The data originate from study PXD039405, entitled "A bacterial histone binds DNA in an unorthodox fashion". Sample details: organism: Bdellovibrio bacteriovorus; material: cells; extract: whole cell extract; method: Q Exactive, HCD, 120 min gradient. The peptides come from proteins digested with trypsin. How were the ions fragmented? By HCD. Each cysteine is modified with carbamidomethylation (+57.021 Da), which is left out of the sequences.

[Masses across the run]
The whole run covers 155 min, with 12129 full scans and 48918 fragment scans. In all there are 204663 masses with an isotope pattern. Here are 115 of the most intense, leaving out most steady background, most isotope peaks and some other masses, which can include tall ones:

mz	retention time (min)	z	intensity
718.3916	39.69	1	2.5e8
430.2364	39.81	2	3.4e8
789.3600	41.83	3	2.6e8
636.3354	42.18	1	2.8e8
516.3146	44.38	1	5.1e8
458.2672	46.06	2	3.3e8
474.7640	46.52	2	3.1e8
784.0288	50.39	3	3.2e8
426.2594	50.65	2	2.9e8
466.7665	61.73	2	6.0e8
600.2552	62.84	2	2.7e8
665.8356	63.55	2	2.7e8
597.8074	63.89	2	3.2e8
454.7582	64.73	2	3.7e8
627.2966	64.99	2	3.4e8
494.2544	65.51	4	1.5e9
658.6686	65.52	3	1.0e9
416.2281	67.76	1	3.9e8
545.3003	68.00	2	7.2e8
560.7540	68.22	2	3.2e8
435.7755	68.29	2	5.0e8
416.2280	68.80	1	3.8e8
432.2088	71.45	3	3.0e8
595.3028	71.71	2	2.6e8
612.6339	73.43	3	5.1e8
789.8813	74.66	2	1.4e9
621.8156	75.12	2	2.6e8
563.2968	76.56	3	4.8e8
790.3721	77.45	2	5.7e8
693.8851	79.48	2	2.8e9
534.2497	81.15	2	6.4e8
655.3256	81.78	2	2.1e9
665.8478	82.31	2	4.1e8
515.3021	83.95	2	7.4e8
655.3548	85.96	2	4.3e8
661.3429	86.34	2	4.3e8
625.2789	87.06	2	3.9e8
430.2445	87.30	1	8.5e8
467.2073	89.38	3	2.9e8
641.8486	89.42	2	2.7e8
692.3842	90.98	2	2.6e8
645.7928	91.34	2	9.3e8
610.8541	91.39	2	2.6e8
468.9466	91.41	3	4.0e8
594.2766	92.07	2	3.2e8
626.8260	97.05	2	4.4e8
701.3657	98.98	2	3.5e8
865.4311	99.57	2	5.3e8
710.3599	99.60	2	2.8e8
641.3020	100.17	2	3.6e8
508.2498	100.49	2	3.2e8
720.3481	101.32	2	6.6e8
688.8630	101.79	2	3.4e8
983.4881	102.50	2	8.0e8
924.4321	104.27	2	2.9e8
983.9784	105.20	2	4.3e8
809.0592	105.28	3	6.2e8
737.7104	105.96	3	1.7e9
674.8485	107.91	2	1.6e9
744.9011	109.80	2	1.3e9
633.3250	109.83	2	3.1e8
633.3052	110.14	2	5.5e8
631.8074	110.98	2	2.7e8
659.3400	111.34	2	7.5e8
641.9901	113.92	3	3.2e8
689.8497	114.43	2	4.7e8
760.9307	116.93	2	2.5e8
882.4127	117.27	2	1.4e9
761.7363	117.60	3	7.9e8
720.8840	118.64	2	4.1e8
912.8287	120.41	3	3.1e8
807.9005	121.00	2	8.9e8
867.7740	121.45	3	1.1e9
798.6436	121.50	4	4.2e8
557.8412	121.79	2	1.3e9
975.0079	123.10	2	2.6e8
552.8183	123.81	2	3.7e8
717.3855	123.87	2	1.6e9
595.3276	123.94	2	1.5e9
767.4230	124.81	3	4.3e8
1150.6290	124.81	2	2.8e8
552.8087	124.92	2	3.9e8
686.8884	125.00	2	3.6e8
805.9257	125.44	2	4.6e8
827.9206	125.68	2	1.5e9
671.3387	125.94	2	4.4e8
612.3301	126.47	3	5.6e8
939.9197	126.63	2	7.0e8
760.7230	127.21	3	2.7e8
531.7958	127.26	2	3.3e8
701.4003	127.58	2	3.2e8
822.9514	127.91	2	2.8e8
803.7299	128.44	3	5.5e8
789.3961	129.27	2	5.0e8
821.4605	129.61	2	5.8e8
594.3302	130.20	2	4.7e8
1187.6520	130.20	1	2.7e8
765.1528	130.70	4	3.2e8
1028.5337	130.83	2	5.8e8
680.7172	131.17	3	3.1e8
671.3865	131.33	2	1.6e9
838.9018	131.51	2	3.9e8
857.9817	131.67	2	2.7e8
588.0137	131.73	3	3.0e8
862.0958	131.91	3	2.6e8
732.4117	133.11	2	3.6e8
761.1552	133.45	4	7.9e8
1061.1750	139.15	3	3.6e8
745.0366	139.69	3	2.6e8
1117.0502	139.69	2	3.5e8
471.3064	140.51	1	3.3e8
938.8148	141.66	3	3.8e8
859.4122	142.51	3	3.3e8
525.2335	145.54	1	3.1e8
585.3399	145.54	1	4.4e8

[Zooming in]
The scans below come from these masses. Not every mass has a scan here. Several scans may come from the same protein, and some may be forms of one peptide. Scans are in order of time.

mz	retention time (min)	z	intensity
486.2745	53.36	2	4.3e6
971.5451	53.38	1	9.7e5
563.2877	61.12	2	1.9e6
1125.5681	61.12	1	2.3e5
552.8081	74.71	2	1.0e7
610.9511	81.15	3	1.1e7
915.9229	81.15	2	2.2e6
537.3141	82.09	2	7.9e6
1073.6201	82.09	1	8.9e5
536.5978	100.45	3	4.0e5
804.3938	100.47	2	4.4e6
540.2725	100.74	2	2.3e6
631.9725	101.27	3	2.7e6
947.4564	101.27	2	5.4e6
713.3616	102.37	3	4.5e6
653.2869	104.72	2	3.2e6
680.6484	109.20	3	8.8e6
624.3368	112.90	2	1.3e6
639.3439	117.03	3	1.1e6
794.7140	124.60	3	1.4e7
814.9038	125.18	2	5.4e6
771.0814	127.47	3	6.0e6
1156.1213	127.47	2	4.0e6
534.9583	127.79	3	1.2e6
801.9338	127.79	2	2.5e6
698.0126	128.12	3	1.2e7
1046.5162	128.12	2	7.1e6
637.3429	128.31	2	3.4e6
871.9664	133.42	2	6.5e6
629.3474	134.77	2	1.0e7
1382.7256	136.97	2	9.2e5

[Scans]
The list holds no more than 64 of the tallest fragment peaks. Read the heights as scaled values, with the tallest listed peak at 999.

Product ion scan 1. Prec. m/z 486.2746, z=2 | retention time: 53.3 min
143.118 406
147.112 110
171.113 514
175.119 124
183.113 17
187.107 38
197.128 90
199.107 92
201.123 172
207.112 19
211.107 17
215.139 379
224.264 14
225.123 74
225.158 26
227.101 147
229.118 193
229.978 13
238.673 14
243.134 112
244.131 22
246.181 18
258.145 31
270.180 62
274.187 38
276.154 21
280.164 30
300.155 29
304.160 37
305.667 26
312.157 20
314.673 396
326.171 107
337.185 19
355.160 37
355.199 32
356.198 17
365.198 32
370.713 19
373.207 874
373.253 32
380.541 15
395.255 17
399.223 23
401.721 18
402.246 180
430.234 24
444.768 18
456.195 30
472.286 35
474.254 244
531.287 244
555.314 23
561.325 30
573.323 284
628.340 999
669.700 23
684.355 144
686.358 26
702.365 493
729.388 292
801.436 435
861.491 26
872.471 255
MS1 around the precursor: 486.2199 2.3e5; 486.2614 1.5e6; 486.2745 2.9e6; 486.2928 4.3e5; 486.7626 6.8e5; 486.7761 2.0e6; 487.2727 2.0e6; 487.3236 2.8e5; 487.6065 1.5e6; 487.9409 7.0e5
Ranked matches:
  VAVEVTPEK (99%)
From: Ribonuclease R (vacB, Q6MQN7)
Marked peaks: 373.207 = y3 | 171.113 = b2 | 702.365 = y6 | 801.436 = y7 | 143.118 = a2 | 573.323 = y5 | 872.471 = y8 | 474.254 = y4 | 229.118 = y4-NH3²⁺ | 201.123 = internal VT | 227.101 = internal PE | 684.355 = y6-H2O | 147.112 = y1 | 199.107 = internal TP | 270.180 = b3 | 355.199 = y3-H2O | 258.145 = y2-H2O | 300.155 = internal AVE | 555.314 = y5-H2O | 399.223 = b4 | 276.154 = y2 | 183.113 = internal VT-H2O

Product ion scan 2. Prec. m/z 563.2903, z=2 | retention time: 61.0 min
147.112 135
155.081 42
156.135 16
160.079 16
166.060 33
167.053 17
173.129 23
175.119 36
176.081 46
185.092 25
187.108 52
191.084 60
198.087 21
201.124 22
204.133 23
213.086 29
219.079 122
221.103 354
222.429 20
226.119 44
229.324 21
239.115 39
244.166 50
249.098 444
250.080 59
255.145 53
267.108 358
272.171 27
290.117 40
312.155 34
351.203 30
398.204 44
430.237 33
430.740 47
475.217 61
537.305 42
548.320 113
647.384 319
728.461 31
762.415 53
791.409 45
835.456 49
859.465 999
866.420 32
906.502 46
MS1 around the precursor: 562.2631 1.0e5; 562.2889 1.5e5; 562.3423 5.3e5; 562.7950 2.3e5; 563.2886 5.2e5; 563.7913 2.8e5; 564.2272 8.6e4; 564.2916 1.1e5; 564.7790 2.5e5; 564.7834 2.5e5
Ranked matches:
  EHPDVYIPR (99%)
From: Ribonuclease R (vacB, Q6MQN7)
Marked peaks: 859.465 = y7 | 249.098 = b2-H2O | 267.108 = b2 | 647.384 = y5 | 548.320 = y4 | 475.217 = internal PDVY | 255.145 = y2-NH3 | 762.415 = y6 | 239.115 = a2 | 175.119 = y1 | 312.155 = internal PDV | 430.237 = y7²⁺ | 213.086 = internal PD | 272.171 = y2 | 185.092 = internal PD-CO

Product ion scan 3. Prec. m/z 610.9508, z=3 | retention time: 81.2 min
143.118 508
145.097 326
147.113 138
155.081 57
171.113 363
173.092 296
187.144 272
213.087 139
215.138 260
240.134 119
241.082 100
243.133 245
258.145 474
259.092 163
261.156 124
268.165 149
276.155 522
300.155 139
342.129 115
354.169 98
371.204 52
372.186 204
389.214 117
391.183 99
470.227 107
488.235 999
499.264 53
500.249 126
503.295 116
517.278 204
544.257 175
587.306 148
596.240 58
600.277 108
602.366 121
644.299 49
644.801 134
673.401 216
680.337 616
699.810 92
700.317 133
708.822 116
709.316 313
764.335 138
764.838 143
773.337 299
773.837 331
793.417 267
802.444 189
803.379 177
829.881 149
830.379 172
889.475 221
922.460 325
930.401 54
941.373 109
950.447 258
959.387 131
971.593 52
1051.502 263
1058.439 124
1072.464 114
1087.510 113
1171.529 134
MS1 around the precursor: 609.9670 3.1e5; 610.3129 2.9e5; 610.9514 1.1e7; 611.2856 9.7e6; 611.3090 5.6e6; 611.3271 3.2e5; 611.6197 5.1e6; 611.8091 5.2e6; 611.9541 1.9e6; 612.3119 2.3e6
Ranked matches:
  ATLEEAEHFSEVPDEK (99%)
From: Ribonuclease R (vacB, Q6MQN7)
Marked peaks: 488.235 = y4 | 276.155 = y2 | 258.145 = y2-H2O | 773.837 = y13²⁺ isotope | 145.097 = a2 | 773.337 = y13²⁺ | 173.092 = b2 | 187.144 = internal TL-CO | 215.138 = internal TL | 950.447 = y8 | 243.133 = internal LE | 803.379 = y7 | 544.257 = b5 | 830.379 = y14²⁺ isotope | 259.092 = internal EE | 829.881 = y14²⁺ | 268.165 = b3-H2O | 587.306 = y5 | 764.838 = y13-H2O²⁺ isotope | 213.087 = internal PD | 764.335 = y13-H2O²⁺ | 147.113 = y1 | 700.317 = y12-H2O²⁺ isotope | 708.822 = y12²⁺ | 342.129 = internal PDE | 1087.510 = y9 | 470.227 = y4-H2O | 241.082 = internal EE-H2O | 391.183 = y3 | 699.810 = y12-H2O²⁺ | 155.081 = b2-H2O | 644.299 = y11²⁺
Likely interfering peptide: GLEELYQQNK, charge 2, m/z 611.31; its peaks: 171.113 = b2 | 261.156 = y2 | 300.155 = b3 | 389.214 = y3 | 680.337 = y5 | 793.417 = y6 | 922.460 = y7 | 1051.502 = y8

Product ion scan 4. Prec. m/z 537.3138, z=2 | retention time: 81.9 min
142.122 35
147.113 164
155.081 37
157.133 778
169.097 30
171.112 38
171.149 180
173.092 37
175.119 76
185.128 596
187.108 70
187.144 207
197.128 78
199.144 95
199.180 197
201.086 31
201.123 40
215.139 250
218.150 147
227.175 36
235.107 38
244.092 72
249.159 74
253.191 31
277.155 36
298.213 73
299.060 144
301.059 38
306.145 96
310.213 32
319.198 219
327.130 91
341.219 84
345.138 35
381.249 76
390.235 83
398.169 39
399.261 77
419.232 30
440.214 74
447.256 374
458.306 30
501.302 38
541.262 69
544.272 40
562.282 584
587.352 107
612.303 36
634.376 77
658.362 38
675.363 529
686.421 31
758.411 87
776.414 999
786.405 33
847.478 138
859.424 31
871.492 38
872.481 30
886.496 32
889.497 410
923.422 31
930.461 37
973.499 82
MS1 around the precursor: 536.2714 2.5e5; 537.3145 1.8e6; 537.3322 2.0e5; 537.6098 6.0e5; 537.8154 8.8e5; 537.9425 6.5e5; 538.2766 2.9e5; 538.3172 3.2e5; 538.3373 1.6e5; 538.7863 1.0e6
Ranked matches:
  ALITIDGATAK (99%)
From: Ribonuclease R (vacB, Q6MQN7)
Marked peaks: 776.414 = y8 | 157.133 = a2 | 185.128 = b2 | 562.282 = y6 | 675.363 = y7 | 889.497 = y9 | 447.256 = y5 | 215.139 = internal IT | 319.198 = y3 | 187.144 = internal IT-CO | 199.180 = internal LI-CO | 147.113 = y1 | 218.150 = y2 | 758.411 = y8-H2O | 390.235 = y4 | 197.128 = internal IT-H2O | 399.261 = b4 | 381.249 = b4-H2O | 298.213 = b3 | 244.092 = internal DGA | 201.123 = y2-NH3 | 544.272 = y6-H2O | 871.492 = y9-H2O | 173.092 = internal AT | 155.081 = internal AT-H2O | 227.175 = internal LI | 345.138 = internal DGAT

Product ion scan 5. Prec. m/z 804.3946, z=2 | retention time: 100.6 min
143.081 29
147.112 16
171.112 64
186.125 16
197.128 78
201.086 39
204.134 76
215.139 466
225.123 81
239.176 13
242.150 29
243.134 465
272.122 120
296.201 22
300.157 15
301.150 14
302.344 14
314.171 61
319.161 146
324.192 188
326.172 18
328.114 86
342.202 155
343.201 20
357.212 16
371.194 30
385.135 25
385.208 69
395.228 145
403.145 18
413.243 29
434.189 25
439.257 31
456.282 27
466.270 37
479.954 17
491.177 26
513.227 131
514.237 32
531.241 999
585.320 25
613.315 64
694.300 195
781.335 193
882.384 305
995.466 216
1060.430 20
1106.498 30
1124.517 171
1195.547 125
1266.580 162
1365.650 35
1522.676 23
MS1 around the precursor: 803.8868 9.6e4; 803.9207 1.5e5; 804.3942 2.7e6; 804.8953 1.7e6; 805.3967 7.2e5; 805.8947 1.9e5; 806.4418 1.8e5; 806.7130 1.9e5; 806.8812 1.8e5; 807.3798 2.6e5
Ranked matches:
  ELVAAEITSYPDDGK (99%)
From: Ribonuclease R (vacB, Q6MQN7)
Marked peaks: 531.241 = y5 | 215.139 = a2 | 243.134 = b2 | 882.384 = y8 | 995.466 = y9 | 694.300 = y6 | 781.335 = y7 | 324.192 = b3-H2O | 1124.517 = y10 | 1266.580 = y12 | 342.202 = b3 | 319.161 = y3 | 395.228 = b4-H2O | 513.227 = y5-H2O | 1195.547 = y11 | 272.122 = internal AAE | 328.114 = internal PDD | 225.123 = b2-H2O | 204.134 = y2 | 385.208 = internal AAEI | 613.315 = b6 | 171.112 = internal VA | 314.171 = internal AEI | 201.086 = internal AE | 466.270 = b5-H2O | 1365.650 = y13 | 371.194 = internal VAAE | 1106.498 = y10-H2O | 242.150 = internal VAA | 413.243 = b4 | 143.081 = internal AA | 491.177 = internal YPDD | 385.135 = internal PDDG | 585.320 = a6 | 434.189 = y4 | 186.125 = y2-H2O | 147.112 = y1 | 301.150 = y3-H2O

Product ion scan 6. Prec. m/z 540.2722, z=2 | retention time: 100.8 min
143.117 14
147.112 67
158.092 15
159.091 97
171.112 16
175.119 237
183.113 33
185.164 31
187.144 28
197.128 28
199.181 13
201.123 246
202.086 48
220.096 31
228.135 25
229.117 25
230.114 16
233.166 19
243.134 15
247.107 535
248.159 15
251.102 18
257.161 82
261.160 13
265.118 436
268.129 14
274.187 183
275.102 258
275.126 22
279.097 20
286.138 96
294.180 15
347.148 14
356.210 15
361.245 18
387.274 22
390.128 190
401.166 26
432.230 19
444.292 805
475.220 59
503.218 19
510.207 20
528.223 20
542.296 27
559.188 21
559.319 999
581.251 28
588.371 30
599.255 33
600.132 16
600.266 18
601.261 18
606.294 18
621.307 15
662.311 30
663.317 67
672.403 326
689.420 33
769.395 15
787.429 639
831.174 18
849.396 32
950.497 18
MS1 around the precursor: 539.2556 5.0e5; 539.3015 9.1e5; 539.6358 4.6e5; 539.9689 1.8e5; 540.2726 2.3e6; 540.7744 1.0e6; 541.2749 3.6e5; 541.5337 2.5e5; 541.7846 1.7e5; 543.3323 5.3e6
Ranked matches:
  EYDIDGLVR (99%)
From: Ribonuclease R (vacB, Q6MQN7)
Marked peaks: 559.319 = y5 | 444.292 = y4 | 787.429 = y7 | 265.118 = a2 | 672.403 = y6 | 275.102 = b2-H2O | 201.123 = internal DI-CO | 175.119 = y1 | 390.128 = b3-H2O | 274.187 = y2 | 286.138 = internal IDG | 257.161 = y2-NH3 | 542.296 = y5-NH3 | 401.166 = internal DIDG | 229.117 = internal DI | 387.274 = y3 | 279.097 = internal YD | 503.218 = b4-H2O | 950.497 = y8 | 251.102 = internal YD-CO | 171.112 = internal GL | 158.092 = y1-NH3 | 143.117 = internal GL-CO
Likely interfering peptide: EFHNALTLTGAVLTK, charge 3, m/z 538.97; its peaks: 147.112 = y1 | 248.159 = y2 | 361.245 = y3 | 528.223 = b4 | 588.371 = y6 | 599.255 = b5 | 689.420 = y7

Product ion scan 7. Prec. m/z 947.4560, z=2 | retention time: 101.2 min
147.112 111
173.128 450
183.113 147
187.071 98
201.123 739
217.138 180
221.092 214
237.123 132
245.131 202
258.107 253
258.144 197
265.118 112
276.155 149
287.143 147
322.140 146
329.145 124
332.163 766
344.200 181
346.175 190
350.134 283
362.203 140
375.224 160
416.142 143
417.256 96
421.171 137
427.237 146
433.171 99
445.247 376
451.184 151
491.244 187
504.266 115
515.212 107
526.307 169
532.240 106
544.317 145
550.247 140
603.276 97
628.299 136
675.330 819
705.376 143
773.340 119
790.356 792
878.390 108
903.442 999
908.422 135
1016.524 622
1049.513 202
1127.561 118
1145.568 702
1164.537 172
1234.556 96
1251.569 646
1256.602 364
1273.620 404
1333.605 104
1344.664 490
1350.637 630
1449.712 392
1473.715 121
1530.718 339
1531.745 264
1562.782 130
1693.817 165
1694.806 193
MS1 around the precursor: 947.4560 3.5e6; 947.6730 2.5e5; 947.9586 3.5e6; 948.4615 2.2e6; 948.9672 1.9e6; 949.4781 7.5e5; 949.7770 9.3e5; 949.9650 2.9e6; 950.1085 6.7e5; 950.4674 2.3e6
Ranked matches:
  VTYGEAQEIIDGNEVEK (99%)
From: Ribonuclease R (vacB, Q6MQN7)
Marked peaks: 903.442 = y8 | 675.330 = y6 | 790.356 = y7 | 201.123 = b2 | 1145.568 = y10 | 1016.524 = y9 | 1344.664 = y12 | 173.128 = a2 | 1273.620 = y11 | 1256.602 = y11-NH3 | 1530.718 = y14 | 350.134 = internal YGE | 258.107 = internal QE | 221.092 = internal YG | 258.144 = y2-H2O | 346.175 = b3-H2O | 375.224 = y3 | 451.184 = internal TYGE | 276.155 = y2 | 183.113 = b2-H2O | 322.140 = internal TYG | 416.142 = internal DGNE | 550.247 = b5 | 421.171 = internal YGEA | 237.123 = internal TY-CO | 329.145 = internal EAQ | 1473.715 = y13 | 1127.561 = y10-H2O | 504.266 = y4 | 265.118 = internal TY | 147.112 = y1 | 878.390 = b8 | 532.240 = b5-H2O | 187.071 = internal GE | 603.276 = b6-H2O
Likely interfering peptide: TVMIVVSDSQETIENTK, charge 2, m/z 947.48; its peaks: 332.163 = b3 | 362.203 = y3 | 445.247 = b4 | 491.244 = y4 | 544.317 = b5 | 705.376 = y6 | 1049.513 = y9 | 1164.537 = y10 | 1251.569 = y11 | 1350.637 = y12 | 1449.712 = y13 | 1562.782 = y14

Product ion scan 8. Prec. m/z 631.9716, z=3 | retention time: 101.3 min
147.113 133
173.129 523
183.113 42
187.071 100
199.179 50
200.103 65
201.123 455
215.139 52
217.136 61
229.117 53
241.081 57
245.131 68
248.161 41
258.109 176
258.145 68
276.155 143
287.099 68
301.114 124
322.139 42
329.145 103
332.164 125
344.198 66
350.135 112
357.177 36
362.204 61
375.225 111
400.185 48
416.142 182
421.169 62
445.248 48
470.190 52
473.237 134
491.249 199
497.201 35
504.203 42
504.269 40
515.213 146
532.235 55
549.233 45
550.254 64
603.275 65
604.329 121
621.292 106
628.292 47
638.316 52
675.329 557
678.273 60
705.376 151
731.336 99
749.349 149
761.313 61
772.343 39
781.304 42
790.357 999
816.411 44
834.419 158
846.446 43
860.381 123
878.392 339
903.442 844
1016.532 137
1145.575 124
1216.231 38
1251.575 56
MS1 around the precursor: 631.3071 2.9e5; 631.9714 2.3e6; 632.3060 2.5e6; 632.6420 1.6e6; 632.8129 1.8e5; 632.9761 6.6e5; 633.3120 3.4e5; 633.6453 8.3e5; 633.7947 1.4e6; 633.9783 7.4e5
The same neutral mass as scan 7, in a different charge state and at about the same time. Recurring here: scan 7's y2, y3, y4, y6, y7, y8, y9 and y10.
Ranked matches:
  VTYGEAQEIIDGNEVEK (99%)
From: Ribonuclease R (vacB, Q6MQN7)
Marked peaks: 790.357 = y7 | 903.442 = y8 | 675.329 = y6 | 173.129 = a2 | 201.123 = b2 | 878.392 = b8 | 416.142 = internal DGNE | 258.109 = internal QE | 749.349 = b7 | 276.155 = y2 | 1016.532 = y9 | 147.113 = y1 | 301.114 = internal GNE | 1145.575 = y10 | 860.381 = b8-H2O | 350.135 = internal YGE | 375.225 = y3 | 621.292 = b6 | 329.145 = internal EAQ | 187.071 = internal GE | 731.336 = b7-H2O | 258.145 = y2-H2O | 287.099 = internal DGN | 200.103 = internal AQ | 603.275 = b6-H2O | 550.254 = b5 | 532.235 = b5-H2O | 229.117 = internal ID | 400.185 = internal IDGN | 183.113 = b2-H2O | 322.139 = internal TYG | 504.269 = y4 | 772.343 = y7-H2O

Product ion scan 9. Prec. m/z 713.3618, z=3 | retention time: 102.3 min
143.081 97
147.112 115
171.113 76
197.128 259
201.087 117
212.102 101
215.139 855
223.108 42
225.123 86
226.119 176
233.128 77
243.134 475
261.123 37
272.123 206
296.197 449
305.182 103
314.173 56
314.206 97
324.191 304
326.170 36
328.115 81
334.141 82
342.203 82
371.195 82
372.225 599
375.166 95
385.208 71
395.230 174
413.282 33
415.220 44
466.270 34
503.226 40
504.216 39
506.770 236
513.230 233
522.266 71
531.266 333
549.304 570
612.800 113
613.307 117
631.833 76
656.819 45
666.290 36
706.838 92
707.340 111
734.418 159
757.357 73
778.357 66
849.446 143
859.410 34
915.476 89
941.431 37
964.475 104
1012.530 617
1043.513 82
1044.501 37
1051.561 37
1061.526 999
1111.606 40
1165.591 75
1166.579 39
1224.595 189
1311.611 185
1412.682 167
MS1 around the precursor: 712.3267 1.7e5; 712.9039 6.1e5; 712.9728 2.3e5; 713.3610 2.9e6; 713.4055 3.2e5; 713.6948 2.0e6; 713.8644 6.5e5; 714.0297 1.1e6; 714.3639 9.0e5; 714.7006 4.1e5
Relative to scan 5, the neutral mass is about 530.29 Da heavier. Recurring here: scan 5's b2, b3 and y1. Shifted by that mass: scan 5's y2 to 734.418 (y7 here), y3 to 849.446 (y8 here), y4 to 964.475 (y9 here), y5 to 1061.526 (y10 here), y6 to 1224.595 (y11 here).
Ranked matches:
  ELVAAEITSYPDDGKPFTGK (99%)
From: Ribonuclease R (vacB, Q6MQN7)
Marked peaks: 1061.526 = y10 | 215.139 = a2 | 549.304 = y5 | 243.134 = b2 | 531.266 = y10²⁺ | 324.191 = b3-H2O | 513.230 = internal PDDGK | 272.123 = internal AAE | 1224.595 = y11 | 1311.611 = y12 | 395.230 = b4-H2O | 1412.682 = y13 | 734.418 = y7 | 849.446 = y8 | 201.087 = internal AE | 147.112 = y1 | 612.800 = y11²⁺ | 707.340 = y13²⁺ isotope | 964.475 = y9 | 305.182 = y3 | 314.206 = a3 | 143.081 = internal AA | 706.838 = y13²⁺ | 225.123 = b2-H2O | 342.203 = b3 | 1043.513 = y10-H2O | 371.195 = internal VAAE | 328.115 = internal PDD | 233.128 = internal YP-CO | 171.113 = internal VA | 522.266 = y10-H2O²⁺ | 385.208 = internal AAEI | 314.173 = internal AEI | 415.220 = internal AEIT | 1044.501 = y10-NH3 | 261.123 = internal YP | 466.270 = b5-H2O

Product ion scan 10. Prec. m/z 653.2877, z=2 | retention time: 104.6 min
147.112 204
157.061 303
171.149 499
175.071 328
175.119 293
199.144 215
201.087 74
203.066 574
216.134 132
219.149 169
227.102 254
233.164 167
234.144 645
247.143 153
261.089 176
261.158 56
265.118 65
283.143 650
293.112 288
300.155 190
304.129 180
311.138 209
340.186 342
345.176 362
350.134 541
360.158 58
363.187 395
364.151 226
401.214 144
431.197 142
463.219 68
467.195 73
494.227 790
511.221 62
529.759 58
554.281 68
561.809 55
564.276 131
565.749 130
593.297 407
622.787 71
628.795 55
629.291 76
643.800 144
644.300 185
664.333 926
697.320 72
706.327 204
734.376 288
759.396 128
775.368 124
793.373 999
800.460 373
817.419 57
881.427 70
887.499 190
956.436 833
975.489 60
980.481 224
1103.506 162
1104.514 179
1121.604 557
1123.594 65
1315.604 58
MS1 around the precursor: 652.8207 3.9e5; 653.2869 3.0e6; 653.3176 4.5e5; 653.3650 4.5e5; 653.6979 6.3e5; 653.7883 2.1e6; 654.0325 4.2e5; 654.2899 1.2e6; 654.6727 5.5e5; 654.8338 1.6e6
Ranked matches:
  SDFYEAVMESK (99%)
From: Ribonuclease R (vacB, Q6MQN7)
Marked peaks: 793.373 = y7 | 664.333 = y6 | 956.436 = y8 | 494.227 = y4 | 283.143 = internal FY-CO | 234.144 = y2 | 203.066 = b2 | 350.134 = b3 | 593.297 = y5 | 363.187 = y3 | 345.176 = y3-H2O | 175.071 = a2 | 293.112 = internal YE | 364.151 = internal YEA | 311.138 = internal FY | 147.112 = y1 | 300.155 = internal EAV | 1104.514 = y9 isotope | 261.089 = internal ME | 1103.506 = y9 | 431.197 = internal EAVM | 216.134 = y2-H2O | 775.368 = y7-H2O | 201.087 = internal EA | 463.219 = internal YEAV | 265.118 = internal YE-CO | 511.221 = internal FYEA | 360.158 = internal VME

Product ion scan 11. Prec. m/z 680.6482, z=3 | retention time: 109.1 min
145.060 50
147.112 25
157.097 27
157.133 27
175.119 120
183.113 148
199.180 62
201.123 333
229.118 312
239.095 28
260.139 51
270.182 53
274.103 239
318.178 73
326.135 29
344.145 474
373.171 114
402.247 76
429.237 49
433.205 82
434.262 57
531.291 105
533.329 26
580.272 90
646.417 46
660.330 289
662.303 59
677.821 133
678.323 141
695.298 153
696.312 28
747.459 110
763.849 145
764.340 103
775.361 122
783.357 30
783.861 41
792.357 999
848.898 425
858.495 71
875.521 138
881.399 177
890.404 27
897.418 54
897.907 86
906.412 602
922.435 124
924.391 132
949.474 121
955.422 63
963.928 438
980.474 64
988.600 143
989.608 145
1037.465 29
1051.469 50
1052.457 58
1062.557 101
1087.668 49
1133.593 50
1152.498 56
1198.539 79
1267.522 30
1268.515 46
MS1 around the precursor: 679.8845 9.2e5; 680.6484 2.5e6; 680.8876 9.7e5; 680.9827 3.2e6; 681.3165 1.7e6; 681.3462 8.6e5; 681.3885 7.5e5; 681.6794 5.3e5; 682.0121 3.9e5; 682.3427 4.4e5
Ranked matches:
  LDDLGGDRFEFDEENLR (99%)
From: Ribonuclease R (vacB, Q6MQN7)
Marked peaks: 792.357 = y13²⁺ | 906.412 = y15²⁺ | 344.145 = b3 | 963.928 = y16²⁺ | 848.898 = y14²⁺ | 201.123 = a2 | 229.118 = b2 | 660.330 = y5 | 763.849 = y12²⁺ | 678.323 = y10²⁺ isotope | 677.821 = y10²⁺ | 922.435 = y7 | 775.361 = y6 | 175.119 = y1 | 531.291 = y4 | 897.907 = y15-NH3²⁺ | 1198.539 = y9 | 402.247 = y3 | 955.422 = y16-NH3²⁺ | 897.418 = y15-H2O²⁺ | 1051.469 = y8 | 783.861 = y13-H2O²⁺ isotope | 783.357 = y13-H2O²⁺ | 326.135 = b3-H2O

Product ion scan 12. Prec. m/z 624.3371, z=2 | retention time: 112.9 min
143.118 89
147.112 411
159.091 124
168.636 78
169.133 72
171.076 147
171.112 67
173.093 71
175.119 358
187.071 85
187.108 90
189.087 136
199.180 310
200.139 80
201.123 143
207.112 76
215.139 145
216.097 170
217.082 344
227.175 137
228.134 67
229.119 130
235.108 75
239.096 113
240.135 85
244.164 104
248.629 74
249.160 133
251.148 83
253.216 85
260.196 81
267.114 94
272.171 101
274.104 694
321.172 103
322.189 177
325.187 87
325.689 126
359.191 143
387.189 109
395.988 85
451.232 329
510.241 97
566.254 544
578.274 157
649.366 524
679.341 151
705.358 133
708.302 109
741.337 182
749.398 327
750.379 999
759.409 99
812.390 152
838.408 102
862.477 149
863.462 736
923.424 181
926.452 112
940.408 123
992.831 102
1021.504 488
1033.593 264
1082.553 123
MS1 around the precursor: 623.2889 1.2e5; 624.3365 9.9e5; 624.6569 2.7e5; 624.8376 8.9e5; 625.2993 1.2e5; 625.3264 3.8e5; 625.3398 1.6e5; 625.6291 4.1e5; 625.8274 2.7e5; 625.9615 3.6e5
Ranked matches: no confident match

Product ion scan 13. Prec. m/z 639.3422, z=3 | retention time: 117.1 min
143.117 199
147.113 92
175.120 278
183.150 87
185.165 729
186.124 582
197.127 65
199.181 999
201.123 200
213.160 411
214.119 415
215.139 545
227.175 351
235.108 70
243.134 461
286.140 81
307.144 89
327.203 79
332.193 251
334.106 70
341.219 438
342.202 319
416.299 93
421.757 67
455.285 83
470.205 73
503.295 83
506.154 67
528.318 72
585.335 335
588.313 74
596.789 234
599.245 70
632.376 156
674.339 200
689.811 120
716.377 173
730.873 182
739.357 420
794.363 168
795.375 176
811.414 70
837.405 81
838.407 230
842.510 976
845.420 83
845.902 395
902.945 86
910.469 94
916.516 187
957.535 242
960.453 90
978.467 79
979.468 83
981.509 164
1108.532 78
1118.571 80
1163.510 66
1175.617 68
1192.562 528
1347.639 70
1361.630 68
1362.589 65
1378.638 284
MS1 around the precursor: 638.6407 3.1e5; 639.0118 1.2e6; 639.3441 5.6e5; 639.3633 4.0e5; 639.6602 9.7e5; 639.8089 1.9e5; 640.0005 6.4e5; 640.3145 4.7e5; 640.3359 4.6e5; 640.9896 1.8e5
Ranked matches:
  VIEIIGDAM[Oxidation]DPLTDLKR as its M+1 isotope (90%)
From: Ribonuclease R (vacB, Q6MQN7)
Marked peaks: 842.510 = y7 | 185.165 = a2 | 213.160 = b2 | 342.202 = b3 | 175.120 = y1 | 957.535 = y8 | 674.339 = y12²⁺ | 730.873 = y13²⁺ | 632.376 = y5 | 416.299 = y3 | 455.285 = b4 | 286.140 = internal IGD | 588.313 = y10²⁺ | 1347.639 = y12 | 334.106 = internal DAM[Oxidation] | 1175.617 = y10 | 421.757 = y7²⁺

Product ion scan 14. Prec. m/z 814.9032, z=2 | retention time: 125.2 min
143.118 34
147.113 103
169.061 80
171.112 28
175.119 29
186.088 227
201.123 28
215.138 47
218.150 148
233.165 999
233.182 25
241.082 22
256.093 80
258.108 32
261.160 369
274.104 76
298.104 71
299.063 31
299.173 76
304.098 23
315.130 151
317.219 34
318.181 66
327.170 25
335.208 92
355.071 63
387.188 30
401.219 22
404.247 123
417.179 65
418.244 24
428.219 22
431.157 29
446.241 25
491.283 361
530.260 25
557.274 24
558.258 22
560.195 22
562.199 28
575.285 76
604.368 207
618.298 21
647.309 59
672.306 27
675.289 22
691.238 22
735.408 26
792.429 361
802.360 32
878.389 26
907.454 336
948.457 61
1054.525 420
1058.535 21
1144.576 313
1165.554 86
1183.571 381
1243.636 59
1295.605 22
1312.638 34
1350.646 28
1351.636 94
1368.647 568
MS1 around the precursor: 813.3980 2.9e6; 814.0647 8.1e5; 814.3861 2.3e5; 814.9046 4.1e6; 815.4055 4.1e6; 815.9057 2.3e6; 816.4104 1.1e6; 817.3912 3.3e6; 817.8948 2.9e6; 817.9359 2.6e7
Ranked matches:
  FIGQEFDGMISSVAK (99%)
From: Ribonuclease R (vacB, Q6MQN7)
Marked peaks: 233.165 = a2 | 1368.647 = y13 | 1054.525 = y10 | 1183.571 = y11 | 261.160 = b2 | 491.283 = y5 | 792.429 = y8 | 907.454 = y9 | 186.088 = internal GQ | 604.368 = y6 | 315.130 = internal GQE | 218.150 = y2 | 404.247 = y4 | 147.113 = y1 | 1165.554 = y11-H2O | 575.285 = b5 | 299.173 = internal IGQ | 318.181 = b3 | 417.179 = internal DGMI | 647.309 = y12-H2O²⁺ | 317.219 = y3 | 143.118 = internal IG-CO | 258.108 = internal QE | 1350.646 = y13-H2O | 171.112 = internal IG | 201.123 = y2-NH3 | 735.408 = y7 | 446.241 = b4 | 418.244 = a4 | 557.274 = b5-H2O | 304.098 = internal DGM | 558.258 = b5-NH3

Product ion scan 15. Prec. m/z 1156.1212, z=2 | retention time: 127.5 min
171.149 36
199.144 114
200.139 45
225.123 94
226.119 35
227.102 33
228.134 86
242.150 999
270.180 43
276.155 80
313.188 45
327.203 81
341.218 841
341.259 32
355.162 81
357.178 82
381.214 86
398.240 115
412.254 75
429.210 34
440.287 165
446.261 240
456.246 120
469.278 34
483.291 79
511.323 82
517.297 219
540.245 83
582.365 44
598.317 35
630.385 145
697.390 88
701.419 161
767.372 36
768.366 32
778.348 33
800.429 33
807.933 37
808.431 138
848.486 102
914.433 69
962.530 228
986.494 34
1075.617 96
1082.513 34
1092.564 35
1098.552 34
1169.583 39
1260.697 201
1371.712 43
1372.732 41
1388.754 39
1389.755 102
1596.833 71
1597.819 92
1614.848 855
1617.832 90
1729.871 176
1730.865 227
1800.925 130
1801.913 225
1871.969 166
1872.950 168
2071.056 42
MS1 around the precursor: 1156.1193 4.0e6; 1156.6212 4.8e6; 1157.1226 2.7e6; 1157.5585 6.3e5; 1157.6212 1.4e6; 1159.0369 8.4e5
Ranked matches:
  IQVVAADPEQGQINFALAGLEK (99%)
From: Ribonuclease R (vacB, Q6MQN7)
Marked peaks: 242.150 = b2 | 1614.848 = y15 | 341.218 = b3 | 446.261 = y4 | 962.530 = y9 | 1730.865 = y16 isotope | 1801.913 = y17 isotope | 517.297 = y5 | 1260.697 = y12 | 1729.871 = y16 | 1871.969 = y18 | 440.287 = b4 | 701.419 = y7 | 630.385 = y6 | 1800.925 = y17 | 398.240 = internal QVVA | 199.144 = internal VV | 848.486 = y8 | 1075.617 = y10 | 225.123 = b2-NH3 | 1597.819 = y15-NH3 | 697.390 = b7 | 228.134 = internal QV | 540.245 = internal PEQGQ | 357.178 = internal VAAD | 511.323 = b5 | 327.203 = internal QVV | 355.162 = internal PEQ | 276.155 = y2 | 1596.833 = y15-H2O | 200.139 = internal QV-CO | 313.188 = internal ALAG | 582.365 = b6 | 270.180 = internal VVA | 1371.712 = y13-NH3 | 1388.754 = y13 | 807.933 = y15²⁺ | 171.149 = internal VV-CO | 227.102 = internal PE

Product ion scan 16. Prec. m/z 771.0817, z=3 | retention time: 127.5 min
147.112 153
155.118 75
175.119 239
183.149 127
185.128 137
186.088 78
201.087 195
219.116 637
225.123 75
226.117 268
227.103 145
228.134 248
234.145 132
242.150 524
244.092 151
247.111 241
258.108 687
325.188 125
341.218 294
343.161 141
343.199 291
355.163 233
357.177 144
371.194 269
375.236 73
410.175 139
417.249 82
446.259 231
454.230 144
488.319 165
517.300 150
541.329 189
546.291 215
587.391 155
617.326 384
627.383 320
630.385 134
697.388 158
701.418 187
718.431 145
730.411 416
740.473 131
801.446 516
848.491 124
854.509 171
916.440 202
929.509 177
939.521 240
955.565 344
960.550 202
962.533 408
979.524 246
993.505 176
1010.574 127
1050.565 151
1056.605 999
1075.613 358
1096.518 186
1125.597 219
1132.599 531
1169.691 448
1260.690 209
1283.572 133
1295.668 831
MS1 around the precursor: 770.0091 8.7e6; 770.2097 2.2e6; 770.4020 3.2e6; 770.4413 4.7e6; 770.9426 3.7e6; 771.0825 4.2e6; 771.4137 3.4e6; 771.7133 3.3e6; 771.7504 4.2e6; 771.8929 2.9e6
The same neutral mass as scan 15, in a different charge state and at about the same time. Recurring here: that scan's y4, y5, y6, y7, y8, y9, y10 and y12.
Ranked matches:
  IQVVAADPEQGQINFALAGLEK (99%)
From: Ribonuclease R (vacB, Q6MQN7)
Marked peaks: 242.150 = b2 | 962.533 = y9 | 1075.613 = y10 | 341.218 = b3 | 446.259 = y4 | 1260.690 = y12 | 701.418 = y7 | 697.388 = b7 | 147.112 = y1 | 517.300 = y5 | 630.385 = y6 | 848.491 = y8 | 225.123 = b2-NH3

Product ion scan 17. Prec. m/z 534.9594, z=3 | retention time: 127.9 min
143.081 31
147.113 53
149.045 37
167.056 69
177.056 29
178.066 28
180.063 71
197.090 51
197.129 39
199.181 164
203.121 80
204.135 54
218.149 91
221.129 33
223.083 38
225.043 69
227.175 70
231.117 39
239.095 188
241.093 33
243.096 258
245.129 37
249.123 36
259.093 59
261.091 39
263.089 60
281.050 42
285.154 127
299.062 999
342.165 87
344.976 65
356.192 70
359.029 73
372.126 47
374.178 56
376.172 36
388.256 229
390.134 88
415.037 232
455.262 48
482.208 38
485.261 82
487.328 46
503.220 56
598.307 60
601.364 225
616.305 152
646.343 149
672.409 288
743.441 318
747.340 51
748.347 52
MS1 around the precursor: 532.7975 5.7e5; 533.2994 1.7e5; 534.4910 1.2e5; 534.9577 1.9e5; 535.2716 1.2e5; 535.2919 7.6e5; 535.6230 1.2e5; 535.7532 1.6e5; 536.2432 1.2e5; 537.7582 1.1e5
Ranked matches:
  LIEEMMLAANVAVAK (99%)
From: Ribonuclease R (vacB, Q6MQN7)
Marked peaks: 743.441 = y8 | 672.409 = y7 | 388.256 = y4 | 601.364 = y6 | 199.181 = a2 | 616.305 = b5 | 285.154 = internal ANV | 218.149 = y2 | 390.134 = internal EEM | 485.261 = b4 | 227.175 = b2 | 356.192 = internal AANV | 503.220 = internal IEEM | 147.113 = y1 | 747.340 = b6 | 372.126 = internal EEM-H2O | 487.328 = y5 | 376.172 = internal MML

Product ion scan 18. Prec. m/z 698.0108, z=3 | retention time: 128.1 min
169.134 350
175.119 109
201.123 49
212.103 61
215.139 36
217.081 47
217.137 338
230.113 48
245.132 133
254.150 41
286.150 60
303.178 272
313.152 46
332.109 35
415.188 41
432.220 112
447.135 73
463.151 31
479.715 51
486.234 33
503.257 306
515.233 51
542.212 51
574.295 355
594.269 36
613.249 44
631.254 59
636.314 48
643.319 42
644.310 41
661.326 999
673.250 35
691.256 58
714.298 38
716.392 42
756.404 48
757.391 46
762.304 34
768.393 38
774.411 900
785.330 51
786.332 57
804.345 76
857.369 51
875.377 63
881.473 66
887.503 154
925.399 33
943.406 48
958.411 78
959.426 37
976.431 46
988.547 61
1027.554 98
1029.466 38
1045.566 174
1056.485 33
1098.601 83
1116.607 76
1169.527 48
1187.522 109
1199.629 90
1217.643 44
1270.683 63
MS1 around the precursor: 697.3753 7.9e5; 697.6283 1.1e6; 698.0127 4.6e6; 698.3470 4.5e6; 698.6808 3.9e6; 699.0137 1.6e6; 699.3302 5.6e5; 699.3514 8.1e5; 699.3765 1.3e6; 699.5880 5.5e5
Ranked matches:
  LMSEDDLATAGTILSAAEQR (99%)
From: Ribonuclease R (vacB, Q6MQN7)
Marked peaks: 661.326 = y6 | 774.411 = y7 | 574.295 = y5 | 217.137 = a2 | 503.257 = y4 | 303.178 = y2 | 1045.566 = y10 | 245.132 = b2 | 432.220 = y3 | 1187.522 = b12-H2O | 175.119 = y1 | 1027.554 = y10-H2O | 1199.629 = y12-H2O | 958.411 = b9-H2O | 804.345 = b7 | 1116.607 = y11 | 447.135 = internal SEDD | 875.377 = b8 | 1270.683 = y13-H2O | 988.547 = y9 | 212.103 = internal TAG-H2O | 286.150 = y2-NH3 | 691.256 = b6 | 786.332 = b7-H2O | 857.369 = b8-H2O | 201.123 = internal LS | 756.404 = y7-H2O | 230.113 = internal TAG | 217.081 = internal SE | 757.391 = y7-NH3 | 976.431 = b9 | 1217.643 = y12 | 643.319 = y6-H2O | 215.139 = internal TI | 673.250 = b6-H2O | 332.109 = internal SED | 486.234 = y4-NH3 | 463.151 = internal MSED

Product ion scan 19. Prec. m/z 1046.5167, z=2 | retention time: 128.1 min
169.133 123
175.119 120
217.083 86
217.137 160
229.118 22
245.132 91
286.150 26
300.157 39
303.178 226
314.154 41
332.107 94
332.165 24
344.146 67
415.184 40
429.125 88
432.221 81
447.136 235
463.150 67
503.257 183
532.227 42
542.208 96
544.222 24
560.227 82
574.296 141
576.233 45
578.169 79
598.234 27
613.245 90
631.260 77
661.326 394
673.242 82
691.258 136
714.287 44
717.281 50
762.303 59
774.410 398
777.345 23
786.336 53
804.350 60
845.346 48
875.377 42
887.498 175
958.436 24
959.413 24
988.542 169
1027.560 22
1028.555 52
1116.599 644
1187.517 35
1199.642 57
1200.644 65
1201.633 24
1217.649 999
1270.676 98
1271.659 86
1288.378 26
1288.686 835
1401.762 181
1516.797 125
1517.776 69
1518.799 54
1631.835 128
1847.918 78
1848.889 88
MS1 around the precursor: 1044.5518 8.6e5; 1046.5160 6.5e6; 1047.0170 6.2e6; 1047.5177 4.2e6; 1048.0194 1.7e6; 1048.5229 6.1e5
The same neutral mass as scan 18, at another charge and at about the same time. Recurring here: that scan's y3, y4, y5, y6, y7, y9, y11 and y12.
Ranked matches:
  LMSEDDLATAGTILSAAEQR (99%)
From: Ribonuclease R (vacB, Q6MQN7)
Marked peaks: 1217.649 = y12 | 1288.686 = y13 | 1116.599 = y11 | 774.410 = y7 | 661.326 = y6 | 447.136 = internal SEDD | 303.178 = y2 | 503.257 = y4 | 1401.762 = y14 | 887.498 = y8 | 988.542 = y9 | 217.137 = a2 | 574.296 = y5 | 691.258 = b6 | 1631.835 = y16 | 1516.797 = y15 | 175.119 = y1 | 1270.676 = y13-H2O | 332.107 = internal SED | 245.132 = b2 | 217.083 = internal SE | 1271.659 = y13-NH3 | 432.221 = y3 | 463.150 = internal MSED | 344.146 = internal DDL | 1200.644 = y12-H2O isotope | 804.350 = b7 | 1199.642 = y12-H2O | 786.336 = b7-H2O | 576.233 = b5 | 875.377 = b8 | 314.154 = b3-H2O | 415.184 = internal DDLA | 300.157 = internal DLA | 1187.517 = b12-H2O | 286.150 = y2-NH3 | 332.165 = b3 | 229.118 = internal DL | 1027.560 = y10-H2O

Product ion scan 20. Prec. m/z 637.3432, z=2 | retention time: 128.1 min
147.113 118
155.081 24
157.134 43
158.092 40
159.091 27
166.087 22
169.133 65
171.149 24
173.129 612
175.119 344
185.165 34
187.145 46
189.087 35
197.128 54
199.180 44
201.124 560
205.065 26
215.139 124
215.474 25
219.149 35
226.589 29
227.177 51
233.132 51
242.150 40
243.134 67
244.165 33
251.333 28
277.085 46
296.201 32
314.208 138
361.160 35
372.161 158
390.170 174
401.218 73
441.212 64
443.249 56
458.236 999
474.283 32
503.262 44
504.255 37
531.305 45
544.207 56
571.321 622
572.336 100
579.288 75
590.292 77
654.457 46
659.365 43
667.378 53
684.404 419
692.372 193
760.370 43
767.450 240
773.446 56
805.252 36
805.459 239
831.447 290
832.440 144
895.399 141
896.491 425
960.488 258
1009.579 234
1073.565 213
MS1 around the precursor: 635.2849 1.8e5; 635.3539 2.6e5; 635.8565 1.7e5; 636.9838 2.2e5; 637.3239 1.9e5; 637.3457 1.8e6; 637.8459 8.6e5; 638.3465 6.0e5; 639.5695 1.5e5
Ranked matches:
  SLLEM[Oxidation]ILGPER (99%)
From: Ribonuclease R (vacB, Q6MQN7)
Marked peaks: 458.236 = y4 | 571.321 = y5 | 173.129 = a2 | 201.124 = b2 | 896.491 = y8-CH4SO | 684.404 = y6 | 175.119 = y1 | 831.447 = y7 | 960.488 = y8 | 1073.565 = y9 | 390.170 = internal LEM[Oxidation] | 372.161 = internal LEM[Oxidation]-H2O | 314.208 = b3 | 215.139 = internal LE-CO | 590.292 = b5 | 401.218 = y3 | 243.134 = internal LE | 441.212 = y4-NH3 | 443.249 = b4 | 667.378 = y6-NH3 | 227.177 = internal LL | 277.085 = internal EM[Oxidation] | 199.180 = internal LL-CO | 158.092 = y1-NH3 | 296.201 = b3-H2O | 155.081 = internal GP

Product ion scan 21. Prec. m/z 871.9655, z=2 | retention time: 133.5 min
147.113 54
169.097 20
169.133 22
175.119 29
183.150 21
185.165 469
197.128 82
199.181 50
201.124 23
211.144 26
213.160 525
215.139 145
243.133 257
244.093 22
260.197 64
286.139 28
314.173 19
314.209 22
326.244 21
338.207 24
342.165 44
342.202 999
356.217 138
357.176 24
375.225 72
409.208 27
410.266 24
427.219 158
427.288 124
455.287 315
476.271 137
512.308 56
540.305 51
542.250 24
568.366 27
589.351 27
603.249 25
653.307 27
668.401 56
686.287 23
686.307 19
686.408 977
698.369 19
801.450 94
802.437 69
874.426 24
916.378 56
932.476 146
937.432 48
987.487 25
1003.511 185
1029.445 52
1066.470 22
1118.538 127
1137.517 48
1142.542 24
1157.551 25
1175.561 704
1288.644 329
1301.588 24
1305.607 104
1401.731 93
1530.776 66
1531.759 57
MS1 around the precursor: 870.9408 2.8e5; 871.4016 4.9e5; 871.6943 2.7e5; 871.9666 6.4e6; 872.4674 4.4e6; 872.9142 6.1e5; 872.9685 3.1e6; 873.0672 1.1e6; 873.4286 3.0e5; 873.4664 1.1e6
Ranked matches:
  VIEIIGDAMDPLTDLK (99%)
From: Ribonuclease R (vacB, Q6MQN7)
Marked peaks: 342.202 = b3 | 686.408 = y6 | 1175.561 = y11 | 213.160 = b2 | 185.165 = a2 | 1288.644 = y12 | 455.287 = b4 | 243.133 = internal IE | 1003.511 = y9 | 427.219 = internal DPLT | 932.476 = y8 | 215.139 = internal LT | 356.217 = internal IEI | 476.271 = y4 | 1118.538 = y10 | 1401.731 = y13 | 197.128 = internal LT-H2O | 375.225 = y3 | 1530.776 = y14 | 260.197 = y2 | 668.401 = y6-H2O | 147.113 = y1 | 540.305 = internal PLTDL | 286.139 = internal IGD | 568.366 = b5 | 589.351 = y5 | 211.144 = internal PL | 1157.551 = y11-H2O | 357.176 = internal IGDA | 338.207 = internal IEI-H2O | 244.093 = internal GDA | 314.209 = a3 | 183.150 = internal PL-CO

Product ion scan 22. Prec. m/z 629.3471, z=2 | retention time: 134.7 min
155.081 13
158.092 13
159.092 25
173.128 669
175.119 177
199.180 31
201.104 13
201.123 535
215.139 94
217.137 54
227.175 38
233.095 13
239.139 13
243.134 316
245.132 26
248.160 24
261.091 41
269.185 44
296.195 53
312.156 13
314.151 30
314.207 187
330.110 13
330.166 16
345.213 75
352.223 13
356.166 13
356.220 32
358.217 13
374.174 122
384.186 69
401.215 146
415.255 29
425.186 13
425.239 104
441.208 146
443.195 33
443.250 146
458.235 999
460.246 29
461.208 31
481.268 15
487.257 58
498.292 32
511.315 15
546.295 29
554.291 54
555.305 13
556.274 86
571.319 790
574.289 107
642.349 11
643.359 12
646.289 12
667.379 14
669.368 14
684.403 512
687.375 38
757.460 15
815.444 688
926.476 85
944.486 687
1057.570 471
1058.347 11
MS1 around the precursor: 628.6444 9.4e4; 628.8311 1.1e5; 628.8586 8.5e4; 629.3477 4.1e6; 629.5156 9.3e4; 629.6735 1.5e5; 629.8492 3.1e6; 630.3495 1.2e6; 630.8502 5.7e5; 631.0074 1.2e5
Compared with scan 20, the neutral mass is about 15.99 Da lighter. Shared peaks include that scan's b2, b3, b4, y1, y3, y4, y5 and y6. Moved by the same mass: scan 20's b5 to 574.289, y7 to 815.444, y8 to 944.486, y9 to 1057.570.
Ranked matches:
  SLLEMILGPER (99%)
From: Ribonuclease R (vacB, Q6MQN7)
Marked peaks: 458.235 = y4 | 571.319 = y5 | 815.444 = y7 | 944.486 = y8 | 173.128 = a2 | 201.123 = b2 | 684.403 = y6 | 1057.570 = y9 | 243.134 = internal LE | 314.207 = b3 | 175.119 = y1 | 441.208 = y4-NH3 | 401.215 = y3 | 443.250 = b4 | 374.174 = internal LEM | 574.289 = b5 | 425.239 = b4-H2O | 215.139 = internal LE-CO | 556.274 = b5-H2O | 926.476 = y8-H2O | 384.186 = y3-NH3 | 487.257 = internal LLEM | 554.291 = y5-NH3 | 217.137 = internal MI-CO | 296.195 = b3-H2O | 261.091 = internal EM | 687.375 = b6 | 227.175 = internal LL | 356.220 = internal LLE | 199.180 = internal LL-CO | 415.255 = a4 | 546.295 = a5 | 245.132 = internal MI | 667.379 = y6-NH3 | 669.368 = b6-H2O | 358.217 = internal MIL | 233.095 = internal EM-CO | 356.166 = internal LEM-H2O | 155.081 = internal GP | 158.092 = y1-NH3

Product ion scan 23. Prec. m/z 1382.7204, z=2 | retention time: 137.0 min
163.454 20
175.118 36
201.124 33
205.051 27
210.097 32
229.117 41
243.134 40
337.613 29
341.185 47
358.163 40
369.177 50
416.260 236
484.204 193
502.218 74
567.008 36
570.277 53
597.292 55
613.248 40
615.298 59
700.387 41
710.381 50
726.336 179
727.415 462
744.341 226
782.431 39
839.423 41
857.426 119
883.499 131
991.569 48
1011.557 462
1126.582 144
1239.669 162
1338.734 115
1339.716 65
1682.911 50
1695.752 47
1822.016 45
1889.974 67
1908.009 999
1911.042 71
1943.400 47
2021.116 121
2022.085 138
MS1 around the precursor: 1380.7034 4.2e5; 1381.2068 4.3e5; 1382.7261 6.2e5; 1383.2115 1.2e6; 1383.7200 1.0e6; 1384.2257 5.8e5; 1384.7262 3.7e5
Ranked matches:
  EGSLDLEIPETELVIDGAGVPVDIQR (90%)
From: Ribonuclease R (vacB, Q6MQN7)
Marked peaks: 1908.009 = y18 | 1011.557 = y10 | 727.415 = y6 | 416.260 = y3 | 744.341 = b7 | 484.204 = b5-H2O | 726.336 = b7-H2O | 1239.669 = y12 | 1126.582 = y11 | 883.499 = y8 | 857.426 = b8 | 1338.734 = y13 | 502.218 = b5 | 1889.974 = y18-H2O | 615.298 = b6 | 597.292 = b6-H2O | 570.277 = internal PETEL | 369.177 = b4-H2O | 710.381 = y6-NH3 | 229.117 = internal LD | 839.423 = b8-H2O | 358.163 = internal DLE | 243.134 = internal LE | 782.431 = y15-NH3²⁺ | 175.118 = y1 | 201.124 = internal SL

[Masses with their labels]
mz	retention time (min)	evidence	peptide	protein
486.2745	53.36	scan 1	VAVEVTPEK	vacB
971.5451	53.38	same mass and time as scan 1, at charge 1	VAVEVTPEK	vacB
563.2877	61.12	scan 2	EHPDVYIPR	vacB
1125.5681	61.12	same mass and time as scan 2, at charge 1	EHPDVYIPR	vacB
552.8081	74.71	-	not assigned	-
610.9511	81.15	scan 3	ATLEEAEHFSEVPDEK	vacB
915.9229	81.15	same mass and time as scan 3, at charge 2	ATLEEAEHFSEVPDEK	vacB
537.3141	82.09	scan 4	ALITIDGATAK	vacB
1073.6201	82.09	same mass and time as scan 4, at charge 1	ALITIDGATAK	vacB
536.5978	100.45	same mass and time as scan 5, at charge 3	ELVAAEITSYPDDGK	vacB
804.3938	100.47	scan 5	ELVAAEITSYPDDGK	vacB
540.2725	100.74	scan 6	EYDIDGLVR	vacB
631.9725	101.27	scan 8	VTYGEAQEIIDGNEVEK	vacB
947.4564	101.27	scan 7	VTYGEAQEIIDGNEVEK	vacB
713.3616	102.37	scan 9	ELVAAEITSYPDDGKPFTGK	vacB
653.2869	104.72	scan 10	SDFYEAVMESK	vacB
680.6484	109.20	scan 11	LDDLGGDRFEFDEENLR	vacB
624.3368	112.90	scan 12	not assigned	-
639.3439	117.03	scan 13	VIEIIGDAM[Oxidation]DPLTDLKR as its M+1 isotope	vacB
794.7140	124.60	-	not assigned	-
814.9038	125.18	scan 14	FIGQEFDGMISSVAK	vacB
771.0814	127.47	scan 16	IQVVAADPEQGQINFALAGLEK	vacB
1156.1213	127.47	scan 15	IQVVAADPEQGQINFALAGLEK	vacB
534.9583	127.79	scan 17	LIEEMMLAANVAVAK	vacB
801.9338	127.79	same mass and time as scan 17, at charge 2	LIEEMMLAANVAVAK	vacB
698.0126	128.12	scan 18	LMSEDDLATAGTILSAAEQR	vacB
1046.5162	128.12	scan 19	LMSEDDLATAGTILSAAEQR	vacB
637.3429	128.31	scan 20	SLLEM[Oxidation]ILGPER	vacB
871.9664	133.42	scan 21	VIEIIGDAMDPLTDLK	vacB
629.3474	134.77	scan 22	SLLEMILGPER	vacB
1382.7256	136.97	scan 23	EGSLDLEIPETELVIDGAGVPVDIQR	vacB

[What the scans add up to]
- Scans 1, 2, 3, 4, 5, 6, 7, 8, 9, 10, 11, 13, 14, 15, 16, 17, 18, 19, 20, 21, 22 and 23: 18 peptides of Ribonuclease R (vacB, Q6MQN7). These scans cover residues 27-35, 47-55, 114-150, 164-179, 191-201, 291-301, 304-320, 345-370, 379-393, 515-534, 554-568, 577-602, 620-641 and 769-779 of its 858 residues.